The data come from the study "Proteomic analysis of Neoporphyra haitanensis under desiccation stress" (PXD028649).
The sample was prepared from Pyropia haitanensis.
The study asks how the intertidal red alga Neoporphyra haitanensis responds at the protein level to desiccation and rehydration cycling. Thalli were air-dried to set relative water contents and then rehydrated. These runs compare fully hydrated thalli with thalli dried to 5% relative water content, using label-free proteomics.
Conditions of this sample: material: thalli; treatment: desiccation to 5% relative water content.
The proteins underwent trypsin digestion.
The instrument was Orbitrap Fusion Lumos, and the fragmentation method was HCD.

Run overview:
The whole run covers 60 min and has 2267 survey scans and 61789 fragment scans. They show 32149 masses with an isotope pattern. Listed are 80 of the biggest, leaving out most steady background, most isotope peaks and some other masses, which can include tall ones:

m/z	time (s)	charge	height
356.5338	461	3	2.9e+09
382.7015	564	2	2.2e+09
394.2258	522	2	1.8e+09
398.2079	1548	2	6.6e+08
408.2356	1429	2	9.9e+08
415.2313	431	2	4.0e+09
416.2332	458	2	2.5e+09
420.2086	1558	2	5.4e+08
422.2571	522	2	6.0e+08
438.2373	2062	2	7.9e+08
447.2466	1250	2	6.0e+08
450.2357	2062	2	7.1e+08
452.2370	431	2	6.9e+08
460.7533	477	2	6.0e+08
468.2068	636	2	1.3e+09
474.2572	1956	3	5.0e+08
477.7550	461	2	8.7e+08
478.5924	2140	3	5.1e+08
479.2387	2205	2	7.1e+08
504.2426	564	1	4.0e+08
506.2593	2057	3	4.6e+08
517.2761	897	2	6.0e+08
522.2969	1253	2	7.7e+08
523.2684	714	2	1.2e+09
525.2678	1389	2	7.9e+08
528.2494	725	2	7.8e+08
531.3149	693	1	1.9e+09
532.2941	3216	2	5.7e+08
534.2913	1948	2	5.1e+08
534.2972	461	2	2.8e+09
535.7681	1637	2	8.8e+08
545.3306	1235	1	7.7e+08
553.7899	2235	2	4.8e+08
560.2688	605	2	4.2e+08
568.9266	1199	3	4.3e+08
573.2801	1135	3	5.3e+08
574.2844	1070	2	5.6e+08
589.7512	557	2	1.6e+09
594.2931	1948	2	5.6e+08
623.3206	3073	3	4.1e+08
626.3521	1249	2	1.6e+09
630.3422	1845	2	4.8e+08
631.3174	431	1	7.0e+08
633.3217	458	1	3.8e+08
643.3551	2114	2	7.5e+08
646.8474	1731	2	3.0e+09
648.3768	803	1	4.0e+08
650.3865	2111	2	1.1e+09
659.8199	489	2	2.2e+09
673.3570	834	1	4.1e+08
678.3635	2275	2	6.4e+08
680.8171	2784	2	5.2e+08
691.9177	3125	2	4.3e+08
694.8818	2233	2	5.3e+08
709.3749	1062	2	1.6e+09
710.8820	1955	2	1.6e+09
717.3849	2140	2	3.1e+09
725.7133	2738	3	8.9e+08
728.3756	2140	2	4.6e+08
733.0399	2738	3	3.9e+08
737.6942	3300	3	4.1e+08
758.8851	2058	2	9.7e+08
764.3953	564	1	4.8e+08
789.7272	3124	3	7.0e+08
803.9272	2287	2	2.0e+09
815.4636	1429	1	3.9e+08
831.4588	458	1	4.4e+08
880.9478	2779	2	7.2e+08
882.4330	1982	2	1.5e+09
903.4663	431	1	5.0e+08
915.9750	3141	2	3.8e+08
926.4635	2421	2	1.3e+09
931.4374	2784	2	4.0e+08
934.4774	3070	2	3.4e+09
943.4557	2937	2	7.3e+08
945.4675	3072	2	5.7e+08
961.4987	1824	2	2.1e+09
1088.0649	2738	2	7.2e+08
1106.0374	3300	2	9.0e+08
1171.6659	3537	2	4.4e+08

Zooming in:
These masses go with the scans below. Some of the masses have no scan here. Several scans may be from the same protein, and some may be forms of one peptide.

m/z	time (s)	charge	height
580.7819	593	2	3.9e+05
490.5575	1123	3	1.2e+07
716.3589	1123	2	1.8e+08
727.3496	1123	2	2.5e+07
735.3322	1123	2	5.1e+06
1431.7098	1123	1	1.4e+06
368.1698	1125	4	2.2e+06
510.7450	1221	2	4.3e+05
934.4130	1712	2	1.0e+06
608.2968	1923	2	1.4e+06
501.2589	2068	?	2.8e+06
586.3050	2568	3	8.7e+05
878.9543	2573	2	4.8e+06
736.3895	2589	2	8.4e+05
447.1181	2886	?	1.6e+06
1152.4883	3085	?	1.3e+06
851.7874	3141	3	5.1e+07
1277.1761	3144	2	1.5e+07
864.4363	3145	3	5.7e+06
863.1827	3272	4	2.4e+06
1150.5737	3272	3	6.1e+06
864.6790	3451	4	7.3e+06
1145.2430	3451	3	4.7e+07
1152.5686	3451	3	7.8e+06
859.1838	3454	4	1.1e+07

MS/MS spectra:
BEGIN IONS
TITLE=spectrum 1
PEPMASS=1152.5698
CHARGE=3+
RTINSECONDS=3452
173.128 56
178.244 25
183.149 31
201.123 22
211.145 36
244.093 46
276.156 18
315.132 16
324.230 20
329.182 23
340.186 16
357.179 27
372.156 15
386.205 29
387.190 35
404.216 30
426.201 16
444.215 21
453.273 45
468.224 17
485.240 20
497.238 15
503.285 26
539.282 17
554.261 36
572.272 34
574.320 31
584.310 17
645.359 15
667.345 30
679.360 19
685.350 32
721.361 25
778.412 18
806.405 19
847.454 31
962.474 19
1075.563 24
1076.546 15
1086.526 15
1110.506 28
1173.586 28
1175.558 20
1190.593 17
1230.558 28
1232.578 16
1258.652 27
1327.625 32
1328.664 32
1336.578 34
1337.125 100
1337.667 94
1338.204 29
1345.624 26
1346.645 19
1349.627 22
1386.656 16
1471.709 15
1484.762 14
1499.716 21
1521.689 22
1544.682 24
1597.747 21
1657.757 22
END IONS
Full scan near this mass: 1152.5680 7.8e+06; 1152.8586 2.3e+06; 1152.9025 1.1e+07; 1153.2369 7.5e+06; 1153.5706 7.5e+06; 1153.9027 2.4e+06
Call: unknown

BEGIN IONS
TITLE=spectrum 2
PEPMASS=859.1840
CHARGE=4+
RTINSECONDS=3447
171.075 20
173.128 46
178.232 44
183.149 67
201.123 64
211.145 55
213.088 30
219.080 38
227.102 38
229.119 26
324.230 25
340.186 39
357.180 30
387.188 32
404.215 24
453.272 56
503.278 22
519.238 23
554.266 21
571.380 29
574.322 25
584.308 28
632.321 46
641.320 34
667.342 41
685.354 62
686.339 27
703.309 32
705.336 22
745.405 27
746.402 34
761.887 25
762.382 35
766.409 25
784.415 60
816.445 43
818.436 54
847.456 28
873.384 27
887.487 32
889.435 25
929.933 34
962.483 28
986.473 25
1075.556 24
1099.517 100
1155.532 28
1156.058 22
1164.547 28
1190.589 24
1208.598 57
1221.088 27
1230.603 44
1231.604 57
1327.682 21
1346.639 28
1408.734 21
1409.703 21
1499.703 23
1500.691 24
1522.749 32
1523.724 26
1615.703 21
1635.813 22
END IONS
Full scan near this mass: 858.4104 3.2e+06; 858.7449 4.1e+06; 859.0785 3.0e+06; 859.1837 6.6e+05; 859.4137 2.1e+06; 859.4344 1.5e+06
Call: TVQDAGLVPIIEPEILMDGDHDIDTTAAVQEK - high, 99%
From: Uncharacterized protein (I4F81_004202, A0ACC3BV45, Pyropia yezoensis)
Marked peaks:
1099.517	y20++
201.123	b2
685.354	b7
784.415	b8
453.272	PIIE internal
173.128	a2
667.342	b7-H2O
340.186	IEP internal
929.933	y17++
746.402	y7
387.188	y3-NH3
357.180	VQE internal
962.483	y9
1155.532	y21-NH3++
847.456	y8
584.308	PEILM internal
873.384	y16++
986.473	y18++
574.322	y5
324.230	PII internal
766.409	b8-H2O
1190.589	y11
404.215	y3
1075.556	y10
1499.703	y14
503.278	y4
1635.813	b31-NH3++
554.266	b6-H2O
Likely interfering peptide: DIASMNAPLSEVDPDMAAIIENEK (3+, m/z 858.41): b2 229.119, y4 519.238, b7 703.309, y6 745.405, y7 816.445, y8 887.487, y11 1230.603

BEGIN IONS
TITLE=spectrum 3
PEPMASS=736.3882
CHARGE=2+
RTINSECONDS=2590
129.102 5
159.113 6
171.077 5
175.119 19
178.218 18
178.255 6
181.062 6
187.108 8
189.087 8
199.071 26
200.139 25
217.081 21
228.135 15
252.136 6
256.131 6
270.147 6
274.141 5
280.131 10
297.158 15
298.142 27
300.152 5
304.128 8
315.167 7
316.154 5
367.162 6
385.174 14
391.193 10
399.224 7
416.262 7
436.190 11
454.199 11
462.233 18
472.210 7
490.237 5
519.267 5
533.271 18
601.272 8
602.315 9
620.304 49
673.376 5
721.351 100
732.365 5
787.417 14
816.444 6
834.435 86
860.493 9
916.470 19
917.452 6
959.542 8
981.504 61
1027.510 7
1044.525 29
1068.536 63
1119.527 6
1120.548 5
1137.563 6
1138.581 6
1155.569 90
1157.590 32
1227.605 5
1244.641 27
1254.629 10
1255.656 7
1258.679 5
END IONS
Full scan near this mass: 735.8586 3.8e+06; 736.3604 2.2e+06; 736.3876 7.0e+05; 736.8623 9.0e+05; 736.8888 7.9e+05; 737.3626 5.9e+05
Call: NLSIQENAWGLAR - high, 99%
From: Uncharacterized protein (I4F81_004202, A0ACC3BV45, Pyropia yezoensis)
Marked peaks:
1157.590	y10
1044.525	y9
298.142	b3-NH3
1244.641	y11
200.139	a2
916.470	y8
175.119	y1
297.158	b3-H2O
228.135	b2
787.417	y7
416.262	y4
315.167	b3
1027.510	y9-NH3
673.376	y6
1227.605	y11-NH3

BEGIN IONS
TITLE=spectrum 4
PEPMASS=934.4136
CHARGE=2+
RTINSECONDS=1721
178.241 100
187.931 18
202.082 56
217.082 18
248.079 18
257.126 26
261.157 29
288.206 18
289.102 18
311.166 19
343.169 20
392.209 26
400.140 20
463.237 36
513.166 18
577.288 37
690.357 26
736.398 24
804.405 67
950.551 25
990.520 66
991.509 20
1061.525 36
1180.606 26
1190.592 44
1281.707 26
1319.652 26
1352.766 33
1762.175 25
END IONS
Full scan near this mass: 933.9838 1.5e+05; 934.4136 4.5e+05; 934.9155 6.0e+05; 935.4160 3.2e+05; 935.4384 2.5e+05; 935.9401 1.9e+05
Call: SGGMSEEEASVNLNAMNK - high, 99%
From: Uncharacterized protein (I4F81_004202, A0ACC3BV45, Pyropia yezoensis)
Marked peaks:
804.405	y7
990.520	y9
202.082	b3
1190.592	y11
577.288	y5
463.237	y4
1061.525	y10
261.157	y2
1319.652	y12
690.357	y6
217.082	SE internal

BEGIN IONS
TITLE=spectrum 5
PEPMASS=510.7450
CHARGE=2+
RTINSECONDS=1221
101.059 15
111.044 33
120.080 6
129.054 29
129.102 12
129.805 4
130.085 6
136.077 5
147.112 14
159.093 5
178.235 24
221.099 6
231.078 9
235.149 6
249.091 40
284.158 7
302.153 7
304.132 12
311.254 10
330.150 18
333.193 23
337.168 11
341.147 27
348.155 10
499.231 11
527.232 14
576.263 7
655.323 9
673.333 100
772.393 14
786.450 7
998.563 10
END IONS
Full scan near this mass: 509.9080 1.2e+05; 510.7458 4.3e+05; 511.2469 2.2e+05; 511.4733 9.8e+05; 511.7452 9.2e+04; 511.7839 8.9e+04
Call: M[+15.9949]TVPGADWK - high, 99%
From: Uncharacterized protein (I4F81_004202, A0ACC3BV45, Pyropia yezoensis)
Marked peaks:
673.333	y6
249.091	b2
341.147	PGAD internal
333.193	y2
330.150	b3-H2O
147.112	y1
772.393	y7
129.102	y1-H2O
337.168	y6++
348.155	b3
231.078	b2-H2O
655.323	y6-H2O
284.158	b3-CH4SO
221.099	a2
130.085	y1-NH3
159.093	imm W

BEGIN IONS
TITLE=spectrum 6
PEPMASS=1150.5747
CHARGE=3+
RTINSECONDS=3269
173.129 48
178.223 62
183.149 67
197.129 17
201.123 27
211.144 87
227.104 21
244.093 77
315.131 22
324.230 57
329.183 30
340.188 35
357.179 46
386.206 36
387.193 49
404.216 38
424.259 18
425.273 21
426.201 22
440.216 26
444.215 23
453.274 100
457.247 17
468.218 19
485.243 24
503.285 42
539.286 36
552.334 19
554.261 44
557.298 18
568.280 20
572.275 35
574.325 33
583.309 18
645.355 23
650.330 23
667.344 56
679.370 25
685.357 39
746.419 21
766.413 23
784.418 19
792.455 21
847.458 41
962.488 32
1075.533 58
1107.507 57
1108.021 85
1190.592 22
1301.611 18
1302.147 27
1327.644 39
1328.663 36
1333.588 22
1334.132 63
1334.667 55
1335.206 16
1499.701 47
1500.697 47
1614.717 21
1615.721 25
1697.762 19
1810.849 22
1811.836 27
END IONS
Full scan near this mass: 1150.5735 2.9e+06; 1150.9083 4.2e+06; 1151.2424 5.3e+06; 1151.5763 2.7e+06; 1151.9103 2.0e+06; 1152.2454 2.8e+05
Compared with scan 2, the neutral mass is about 16.00 Da heavier. The peaks in common include that scan's y3, y4, y5, y7, y8, y9, y11 and y14. Moved by the same mass, divided by the ion's charge: scan 2's y20++ to 1107.507.
Call: TVQDAGLVPIIEPEILM[+15.9949]DGDHDIDTTAAVQEK - high, 99%
From: Uncharacterized protein (I4F81_004202, A0ACC3BV45, Pyropia yezoensis)
Marked peaks:
453.274	PIIE internal
244.093	DAG internal
324.230	PII internal
1107.507	y20++
667.344	b7-H2O
387.193	y3-NH3
173.129	a2
1500.697	y14 isotope
1499.701	y14
357.179	VQE internal
554.261	b6-H2O
503.285	y4
847.458	y8
1327.644	y12
685.357	b7
404.216	y3
386.206	y3-H2O
572.275	b6
340.188	IEP internal
574.325	y5
962.488	y9
329.183	b3
1302.147	b24++
201.123	b2
1615.721	y15 isotope
679.370	PIIEPE internal
645.355	y6
766.413	b8-H2O
444.215	b4
426.201	b4-H2O
315.131	QDA internal
1190.592	y11
1810.849	y17-CH4SO
1614.717	y15
746.419	y7
1697.762	y16-CH4SO
784.418	b8
557.298	y5-NH3

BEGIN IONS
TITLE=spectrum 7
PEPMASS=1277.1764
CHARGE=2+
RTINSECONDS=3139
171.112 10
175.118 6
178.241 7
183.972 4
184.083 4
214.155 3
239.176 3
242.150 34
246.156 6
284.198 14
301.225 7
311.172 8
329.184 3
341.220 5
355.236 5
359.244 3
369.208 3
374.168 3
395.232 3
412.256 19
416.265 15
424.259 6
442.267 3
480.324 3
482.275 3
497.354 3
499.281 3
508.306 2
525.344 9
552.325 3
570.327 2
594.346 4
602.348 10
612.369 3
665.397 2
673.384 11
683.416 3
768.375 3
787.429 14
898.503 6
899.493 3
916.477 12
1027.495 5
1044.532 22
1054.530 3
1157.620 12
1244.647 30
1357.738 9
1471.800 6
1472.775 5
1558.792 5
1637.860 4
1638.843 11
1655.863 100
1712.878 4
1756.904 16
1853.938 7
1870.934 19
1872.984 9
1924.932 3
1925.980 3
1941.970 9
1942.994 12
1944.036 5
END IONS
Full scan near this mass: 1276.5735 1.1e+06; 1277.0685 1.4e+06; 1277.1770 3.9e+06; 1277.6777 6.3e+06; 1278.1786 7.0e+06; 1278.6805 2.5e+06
Relative to scan 3, this peptide measures about 1081.58 Da heavier. Shared peaks include that scan's y1, y4, y6, y7, y8, y9 and y11.
Call: AVLQITGNTPSNLSIQENAWGLAR - high, 99%
From: Uncharacterized protein (I4F81_004202, A0ACC3BV45, Pyropia yezoensis)
Marked peaks:
1655.863	y15
242.150	LQ internal
1244.647	y11
1044.532	y9
412.256	b4
1870.934	y17
1756.904	y16
416.265	y4
787.429	y7
284.198	b3
1157.620	y10
916.477	y8
673.384	y6
1638.843	y15-NH3
171.112	b2
602.348	y5
1357.738	y12
525.344	b5
311.172	SIQ-H2O internal
1853.938	y17-NH3
898.503	b9
246.156	y2
175.118	y1
1471.800	y13
341.220	VLQ internal
1558.792	y14
1027.495	y9-NH3
355.236	LQI internal
1637.860	b16
214.155	LQ-CO internal
329.184	SIQ internal
359.244	y3
374.168	TGNT internal
395.232	b4-NH3
442.267	LSIQ internal
683.416	b7
665.397	b7-H2O
508.306	b5-NH3

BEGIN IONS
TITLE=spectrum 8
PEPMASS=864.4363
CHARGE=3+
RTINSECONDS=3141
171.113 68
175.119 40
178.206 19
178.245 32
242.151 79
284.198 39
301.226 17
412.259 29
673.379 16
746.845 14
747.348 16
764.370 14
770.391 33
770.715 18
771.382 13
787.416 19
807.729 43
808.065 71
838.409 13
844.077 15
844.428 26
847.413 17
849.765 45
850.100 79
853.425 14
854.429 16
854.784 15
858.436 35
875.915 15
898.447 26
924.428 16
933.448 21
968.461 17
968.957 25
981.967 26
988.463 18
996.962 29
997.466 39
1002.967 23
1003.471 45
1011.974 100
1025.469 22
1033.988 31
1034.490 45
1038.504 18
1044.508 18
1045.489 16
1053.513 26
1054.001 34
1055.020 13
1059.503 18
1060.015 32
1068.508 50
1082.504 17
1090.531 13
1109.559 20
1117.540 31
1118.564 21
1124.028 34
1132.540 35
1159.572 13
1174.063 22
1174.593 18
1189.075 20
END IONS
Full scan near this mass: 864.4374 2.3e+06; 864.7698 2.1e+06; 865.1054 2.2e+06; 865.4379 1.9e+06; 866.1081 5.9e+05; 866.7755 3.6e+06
Call: AVLQITGNTPSNLSIQENAWGLAR plus a calcium ion in place of two protons (+37.947 Da), site not determined - low, 40%
From: Uncharacterized protein (I4F81_004202, A0ACC3BV45, Pyropia yezoensis), if the peptide is right
Marked peaks:
242.151	GLA internal
171.113	b2
1034.490	y19++ isotope
175.119	y1
284.198	b3
858.436	precursor-H2O+++
770.391	y7-NH3
1033.988	y19++
412.259	b4
1025.469	y19-NH3++
787.416	y7
847.413	y15++
747.348	y13-NH3++ isotope
673.379	y6
746.845	y13-NH3++
1090.531	y20++
838.409	y15-H2O++

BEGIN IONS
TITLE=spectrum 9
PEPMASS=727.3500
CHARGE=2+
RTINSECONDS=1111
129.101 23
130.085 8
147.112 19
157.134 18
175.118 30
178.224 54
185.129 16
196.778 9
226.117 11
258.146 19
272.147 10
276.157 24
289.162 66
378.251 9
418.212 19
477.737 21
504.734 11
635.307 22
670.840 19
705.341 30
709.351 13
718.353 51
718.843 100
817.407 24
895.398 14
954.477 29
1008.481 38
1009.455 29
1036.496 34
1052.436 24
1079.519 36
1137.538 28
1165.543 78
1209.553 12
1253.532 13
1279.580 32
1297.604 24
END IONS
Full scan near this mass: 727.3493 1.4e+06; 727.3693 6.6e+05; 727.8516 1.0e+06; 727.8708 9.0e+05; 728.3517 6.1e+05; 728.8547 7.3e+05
Call: not identified

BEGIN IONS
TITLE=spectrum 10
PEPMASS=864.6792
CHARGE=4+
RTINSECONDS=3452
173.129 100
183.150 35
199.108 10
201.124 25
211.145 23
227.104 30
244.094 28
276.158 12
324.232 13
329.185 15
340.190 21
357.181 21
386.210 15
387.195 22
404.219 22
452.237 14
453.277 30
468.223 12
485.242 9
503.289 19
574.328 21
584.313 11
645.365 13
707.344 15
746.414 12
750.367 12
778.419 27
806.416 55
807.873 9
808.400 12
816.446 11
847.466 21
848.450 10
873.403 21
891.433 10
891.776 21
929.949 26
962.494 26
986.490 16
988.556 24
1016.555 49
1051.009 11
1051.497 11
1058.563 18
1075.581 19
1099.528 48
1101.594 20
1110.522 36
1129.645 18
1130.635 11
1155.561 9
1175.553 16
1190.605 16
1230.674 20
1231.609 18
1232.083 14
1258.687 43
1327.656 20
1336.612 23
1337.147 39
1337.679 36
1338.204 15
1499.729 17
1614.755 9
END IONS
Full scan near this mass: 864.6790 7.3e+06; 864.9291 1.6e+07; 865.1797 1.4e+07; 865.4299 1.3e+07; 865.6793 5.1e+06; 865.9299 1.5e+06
Compared with scan 2, the neutral mass is about 21.98 Da heavier. Shared peaks include that scan's y8, y9, y11, y14, y16++, y17++, y18++ and y20++. Shifted by that mass: scan 2's b7 to 707.344.
Call: TVQDAGLVPIIEPEILMDGDHDIDTTAAVQEK and a sodium ion in place of a proton (+21.982 Da), position not fixed by the fragments - fairly high, 90%
From: Uncharacterized protein (I4F81_004202, A0ACC3BV45, Pyropia yezoensis)
Marked peaks:
173.129	a2
806.416	b8
1016.555	b10
1099.528	y20++
1258.687	b12
227.104	EP internal
453.277	PIIE internal
778.419	a8
929.949	y17++
962.494	y9
201.124	b2
988.556	a10
211.145	PI internal
387.195	y3-NH3
404.219	y3
340.190	IEP internal
847.466	y8
357.181	VQE internal
574.328	y5
873.403	y16++
1327.656	y12
1075.581	y10
503.289	y4
1129.645	b11
1058.563	y10-NH3
1499.729	y14
1190.605	y11
986.490	y18++
386.210	y3-H2O
707.344	b7
329.185	b3
324.232	PII internal
645.365	y6
750.367	y14++
746.414	y7
276.158	y2
1051.009	y19++
1614.755	y15
807.873	y15++
1155.561	y21-NH3++

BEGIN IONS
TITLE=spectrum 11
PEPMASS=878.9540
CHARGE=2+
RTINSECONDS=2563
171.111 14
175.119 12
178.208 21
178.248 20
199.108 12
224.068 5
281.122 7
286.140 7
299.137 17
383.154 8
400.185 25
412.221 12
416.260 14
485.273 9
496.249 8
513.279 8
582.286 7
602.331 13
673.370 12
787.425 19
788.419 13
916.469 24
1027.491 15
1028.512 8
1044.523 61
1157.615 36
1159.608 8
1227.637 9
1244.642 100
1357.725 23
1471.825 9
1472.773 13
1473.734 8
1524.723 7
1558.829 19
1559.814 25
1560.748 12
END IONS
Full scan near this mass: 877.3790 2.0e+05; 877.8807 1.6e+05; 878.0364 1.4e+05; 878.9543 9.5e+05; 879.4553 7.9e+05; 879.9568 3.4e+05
Relative to scan 3, the neutral mass is about 285.13 Da heavier. The peaks in common include that scan's y1, y4, y6, y7, y8, y9, y10 and y11.
Call: TPSNLSIQENAWGLAR - high, 99%
From: Uncharacterized protein (I4F81_004202, A0ACC3BV45, Pyropia yezoensis)
Marked peaks:
1244.642	y11
1044.523	y9
1157.615	y10
400.185	b4
916.469	y8
1357.725	y12
787.425	y7
299.137	PSN internal
1027.491	y9-NH3
416.260	y4
171.111	a2
602.331	y5
199.108	b2
412.221	PSNL internal
673.370	y6
175.119	y1
383.154	b4-NH3
496.249	b5-NH3
582.286	b6-H2O
286.140	b3

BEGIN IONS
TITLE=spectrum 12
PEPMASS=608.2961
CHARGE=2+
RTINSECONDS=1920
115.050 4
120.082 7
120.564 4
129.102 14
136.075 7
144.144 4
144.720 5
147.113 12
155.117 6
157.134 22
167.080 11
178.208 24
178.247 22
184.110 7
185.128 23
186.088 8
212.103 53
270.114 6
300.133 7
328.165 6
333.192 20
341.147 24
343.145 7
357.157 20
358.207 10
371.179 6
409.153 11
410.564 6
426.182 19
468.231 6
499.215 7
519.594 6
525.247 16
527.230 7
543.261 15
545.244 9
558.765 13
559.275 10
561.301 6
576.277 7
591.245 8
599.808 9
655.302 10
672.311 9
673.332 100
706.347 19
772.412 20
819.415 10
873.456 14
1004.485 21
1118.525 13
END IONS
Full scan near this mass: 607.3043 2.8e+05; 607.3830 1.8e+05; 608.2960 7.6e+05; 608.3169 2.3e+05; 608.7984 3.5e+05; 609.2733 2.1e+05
Against scan 5, the neutral mass is about 195.10 Da heavier. The peaks in common include scan 5's y1, y2 and y6. Shifted by that mass: that scan's b3 to 543.261 (b5 here).
Call: PNMTVPGADWK - high, 99%
From: Uncharacterized protein (I4F81_004202, A0ACC3BV45, Pyropia yezoensis)
Marked peaks:
673.332	y6
212.103	b2
341.147	PGAD internal
1004.485	y9
333.192	y2
426.182	b4-H2O
525.247	b5-H2O
543.261	b5
873.456	y8
129.102	y1-H2O
1118.525	y10
147.113	y1
343.145	b3
184.110	a2
576.277	y5
328.165	y6-H2O++

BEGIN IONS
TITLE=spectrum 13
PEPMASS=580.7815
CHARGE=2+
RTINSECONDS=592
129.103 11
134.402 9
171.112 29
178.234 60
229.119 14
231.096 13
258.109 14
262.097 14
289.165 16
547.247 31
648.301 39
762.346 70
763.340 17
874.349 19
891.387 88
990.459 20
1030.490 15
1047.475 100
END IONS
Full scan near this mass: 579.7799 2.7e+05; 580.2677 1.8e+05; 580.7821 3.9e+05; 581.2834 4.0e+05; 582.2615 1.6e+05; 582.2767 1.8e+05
Call: IGVENTEENR - high, 99%
From: Uncharacterized protein (I4F81_004202, A0ACC3BV45, Pyropia yezoensis)
Marked peaks:
1047.475	y9
891.387	y7
762.346	y6
648.301	y5
547.247	y4
171.112	b2
990.459	y8
874.349	y7-NH3
289.165	y2
229.119	VE internal

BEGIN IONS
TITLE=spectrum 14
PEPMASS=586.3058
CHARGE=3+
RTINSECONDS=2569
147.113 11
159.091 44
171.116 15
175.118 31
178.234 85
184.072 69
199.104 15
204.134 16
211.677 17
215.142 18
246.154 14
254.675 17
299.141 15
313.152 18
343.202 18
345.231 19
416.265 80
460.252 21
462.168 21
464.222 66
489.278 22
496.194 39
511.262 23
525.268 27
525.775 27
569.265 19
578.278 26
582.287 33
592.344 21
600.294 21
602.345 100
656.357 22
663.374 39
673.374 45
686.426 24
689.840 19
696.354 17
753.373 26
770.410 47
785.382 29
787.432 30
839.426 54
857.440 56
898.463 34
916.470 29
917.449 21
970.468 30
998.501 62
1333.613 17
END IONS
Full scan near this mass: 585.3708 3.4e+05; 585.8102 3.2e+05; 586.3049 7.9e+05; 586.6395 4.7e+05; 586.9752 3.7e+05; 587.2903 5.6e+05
Same neutral mass as scan 11, at another charge and at about the same time. The peaks in common include that scan's b2, y1, y4, y5, y6, y7 and y8.
Call: TPSNLSIQENAWGLAR - high, 99%
From: Uncharacterized protein (I4F81_004202, A0ACC3BV45, Pyropia yezoensis)
Marked peaks:
602.345	y5
416.265	y4
673.374	y6
159.091	imm W
898.463	y8-H2O
582.287	b6-H2O
175.118	y1
970.468	b9
787.432	y7
916.470	y8
656.357	y6-NH3
600.294	b6
696.354	b7-NH3
171.116	a2
199.104	b2
246.154	y2

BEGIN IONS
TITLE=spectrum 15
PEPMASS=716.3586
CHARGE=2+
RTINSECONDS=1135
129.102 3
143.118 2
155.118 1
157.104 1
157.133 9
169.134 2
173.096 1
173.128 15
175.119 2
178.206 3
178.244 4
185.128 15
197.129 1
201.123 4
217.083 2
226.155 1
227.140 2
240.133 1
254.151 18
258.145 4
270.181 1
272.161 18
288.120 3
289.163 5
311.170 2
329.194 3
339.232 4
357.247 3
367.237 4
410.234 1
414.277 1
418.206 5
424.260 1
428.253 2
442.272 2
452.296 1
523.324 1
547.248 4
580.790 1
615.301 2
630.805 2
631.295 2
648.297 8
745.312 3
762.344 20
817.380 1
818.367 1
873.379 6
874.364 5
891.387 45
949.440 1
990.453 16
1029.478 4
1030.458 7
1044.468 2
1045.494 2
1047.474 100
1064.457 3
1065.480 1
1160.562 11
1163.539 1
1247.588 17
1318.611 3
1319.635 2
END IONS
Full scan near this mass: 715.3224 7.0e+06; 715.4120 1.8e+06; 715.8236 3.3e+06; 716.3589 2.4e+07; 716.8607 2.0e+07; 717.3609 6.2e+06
Relative to scan 13, the neutral mass is about 271.15 Da heavier. Shared peaks include that scan's y2, y4, y5, y6, y7, y8 and y9. Moved by the same mass: scan 13's b2 to 442.272 (b5 here).
Call: LASIGVENTEENR - high, 99%
From: Uncharacterized protein (I4F81_004202, A0ACC3BV45, Pyropia yezoensis)
Marked peaks:
1047.474	y9
891.387	y7
762.344	y6
272.161	b3
254.151	b3-H2O
1247.588	y11
990.453	y8
173.128	SI-CO internal
185.128	b2
1160.562	y10
157.133	a2
648.297	y5
1030.458	y9-NH3
873.379	y7-H2O
874.364	y7-NH3
289.163	y2
418.206	y3
547.248	y4
258.145	SIG internal
1029.478	y9-H2O
201.123	SI internal
367.237	b4-H2O
1318.611	y12
745.312	y6-NH3
175.119	y1
442.272	b5
615.301	y11-H2O++
424.260	b5-H2O
270.181	IGV internal
580.790	y10++
523.324	b6-H2O
240.133	SIG-H2O internal

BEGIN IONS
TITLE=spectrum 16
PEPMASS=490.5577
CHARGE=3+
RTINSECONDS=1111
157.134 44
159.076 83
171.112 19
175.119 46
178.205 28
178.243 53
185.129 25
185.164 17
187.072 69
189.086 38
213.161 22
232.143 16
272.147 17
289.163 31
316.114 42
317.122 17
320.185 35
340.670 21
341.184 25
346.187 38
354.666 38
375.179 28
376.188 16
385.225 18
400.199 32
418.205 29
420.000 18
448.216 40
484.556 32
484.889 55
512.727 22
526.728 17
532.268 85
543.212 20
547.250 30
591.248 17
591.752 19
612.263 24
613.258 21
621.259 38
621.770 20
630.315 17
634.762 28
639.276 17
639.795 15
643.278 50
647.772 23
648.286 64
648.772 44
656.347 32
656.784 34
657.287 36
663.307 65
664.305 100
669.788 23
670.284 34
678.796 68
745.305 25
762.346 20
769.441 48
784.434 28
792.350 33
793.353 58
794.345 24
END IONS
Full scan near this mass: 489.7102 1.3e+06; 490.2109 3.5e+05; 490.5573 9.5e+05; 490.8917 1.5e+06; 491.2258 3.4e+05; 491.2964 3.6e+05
Compared with scan 15, the neutral mass is about 37.95 Da heavier. The peaks in common include that scan's b2, y1, y2, y3, y4, y5 and y6.
Call: LASIGVENTEENR + a calcium ion in place of two protons (+37.947 Da) (site open) - fairly high, 90%
From: Uncharacterized protein (I4F81_004202, A0ACC3BV45, Pyropia yezoensis)
Marked peaks:
678.796	y12++
648.286	y5
484.889	precursor-NH3+++
643.278	y11++
175.119	y1
157.134	a2
670.284	y12-NH3++
400.199	y3-H2O
484.556	precursor-H2O+++
289.163	y2
547.250	y4
418.205	y3
634.762	y11-NH3++
745.305	y6-NH3
185.129	b2
669.788	y12-H2O++
543.212	y9++
762.346	y6
591.752	y10-NH3++ isotope
591.248	y10-NH3++

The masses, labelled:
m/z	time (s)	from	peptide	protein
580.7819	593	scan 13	IGVENTEENR	Uncharacterized protein (A0ACC3BV45)
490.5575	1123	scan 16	LASIGVENTEENR with a calcium ion in place of two protons (+37.947 Da) (unlocalised)	Uncharacterized protein (A0ACC3BV45)
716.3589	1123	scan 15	LASIGVENTEENR	Uncharacterized protein (A0ACC3BV45)
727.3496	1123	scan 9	unassigned	-
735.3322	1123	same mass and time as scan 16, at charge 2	LASIGVENTEENR plus a calcium ion in place of two protons (+37.947 Da), site not determined	Uncharacterized protein (A0ACC3BV45)
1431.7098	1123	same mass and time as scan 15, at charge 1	LASIGVENTEENR	Uncharacterized protein (A0ACC3BV45)
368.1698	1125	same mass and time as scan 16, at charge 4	LASIGVENTEENR and a calcium ion in place of two protons (+37.947 Da), position not fixed by the fragments	Uncharacterized protein (A0ACC3BV45)
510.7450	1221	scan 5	M[+15.9949]TVPGADWK	Uncharacterized protein (A0ACC3BV45)
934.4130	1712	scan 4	SGGMSEEEASVNLNAMNK	Uncharacterized protein (A0ACC3BV45)
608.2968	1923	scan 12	PNMTVPGADWK	Uncharacterized protein (A0ACC3BV45)
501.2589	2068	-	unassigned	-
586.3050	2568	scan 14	TPSNLSIQENAWGLAR	Uncharacterized protein (A0ACC3BV45)
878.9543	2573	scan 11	TPSNLSIQENAWGLAR	Uncharacterized protein (A0ACC3BV45)
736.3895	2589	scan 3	NLSIQENAWGLAR	Uncharacterized protein (A0ACC3BV45)
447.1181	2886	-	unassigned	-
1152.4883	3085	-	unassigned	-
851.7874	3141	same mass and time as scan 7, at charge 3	AVLQITGNTPSNLSIQENAWGLAR	Uncharacterized protein (A0ACC3BV45)
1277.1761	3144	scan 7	AVLQITGNTPSNLSIQENAWGLAR	Uncharacterized protein (A0ACC3BV45)
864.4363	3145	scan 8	AVLQITGNTPSNLSIQENAWGLAR with a calcium ion in place of two protons (+37.947 Da); the site is not settled (only a guess)	Uncharacterized protein (A0ACC3BV45), if the peptide is right
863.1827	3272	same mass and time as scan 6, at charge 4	TVQDAGLVPIIEPEILM[+15.9949]DGDHDIDTTAAVQEK	Uncharacterized protein (A0ACC3BV45)
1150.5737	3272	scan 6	TVQDAGLVPIIEPEILM[+15.9949]DGDHDIDTTAAVQEK	Uncharacterized protein (A0ACC3BV45)
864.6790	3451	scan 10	TVQDAGLVPIIEPEILMDGDHDIDTTAAVQEK, carrying a sodium ion in place of a proton (+21.982 Da) at an undetermined site	Uncharacterized protein (A0ACC3BV45)
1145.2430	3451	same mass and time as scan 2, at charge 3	TVQDAGLVPIIEPEILMDGDHDIDTTAAVQEK	Uncharacterized protein (A0ACC3BV45)
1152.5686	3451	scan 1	unassigned	-
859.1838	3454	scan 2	TVQDAGLVPIIEPEILMDGDHDIDTTAAVQEK	Uncharacterized protein (A0ACC3BV45)

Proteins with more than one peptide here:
- Scans 2, 3, 4, 5, 6, 7, 10, 11, 12, 13, 14, 15 and 16: 9 peptides of Uncharacterized protein (I4F81_004202, A0ACC3BV45, Pyropia yezoensis). These scans cover residues 94-106, 200-223, 227-258, 281-291 and 322-339 of its 413 residues. Scan 8 may belong here too.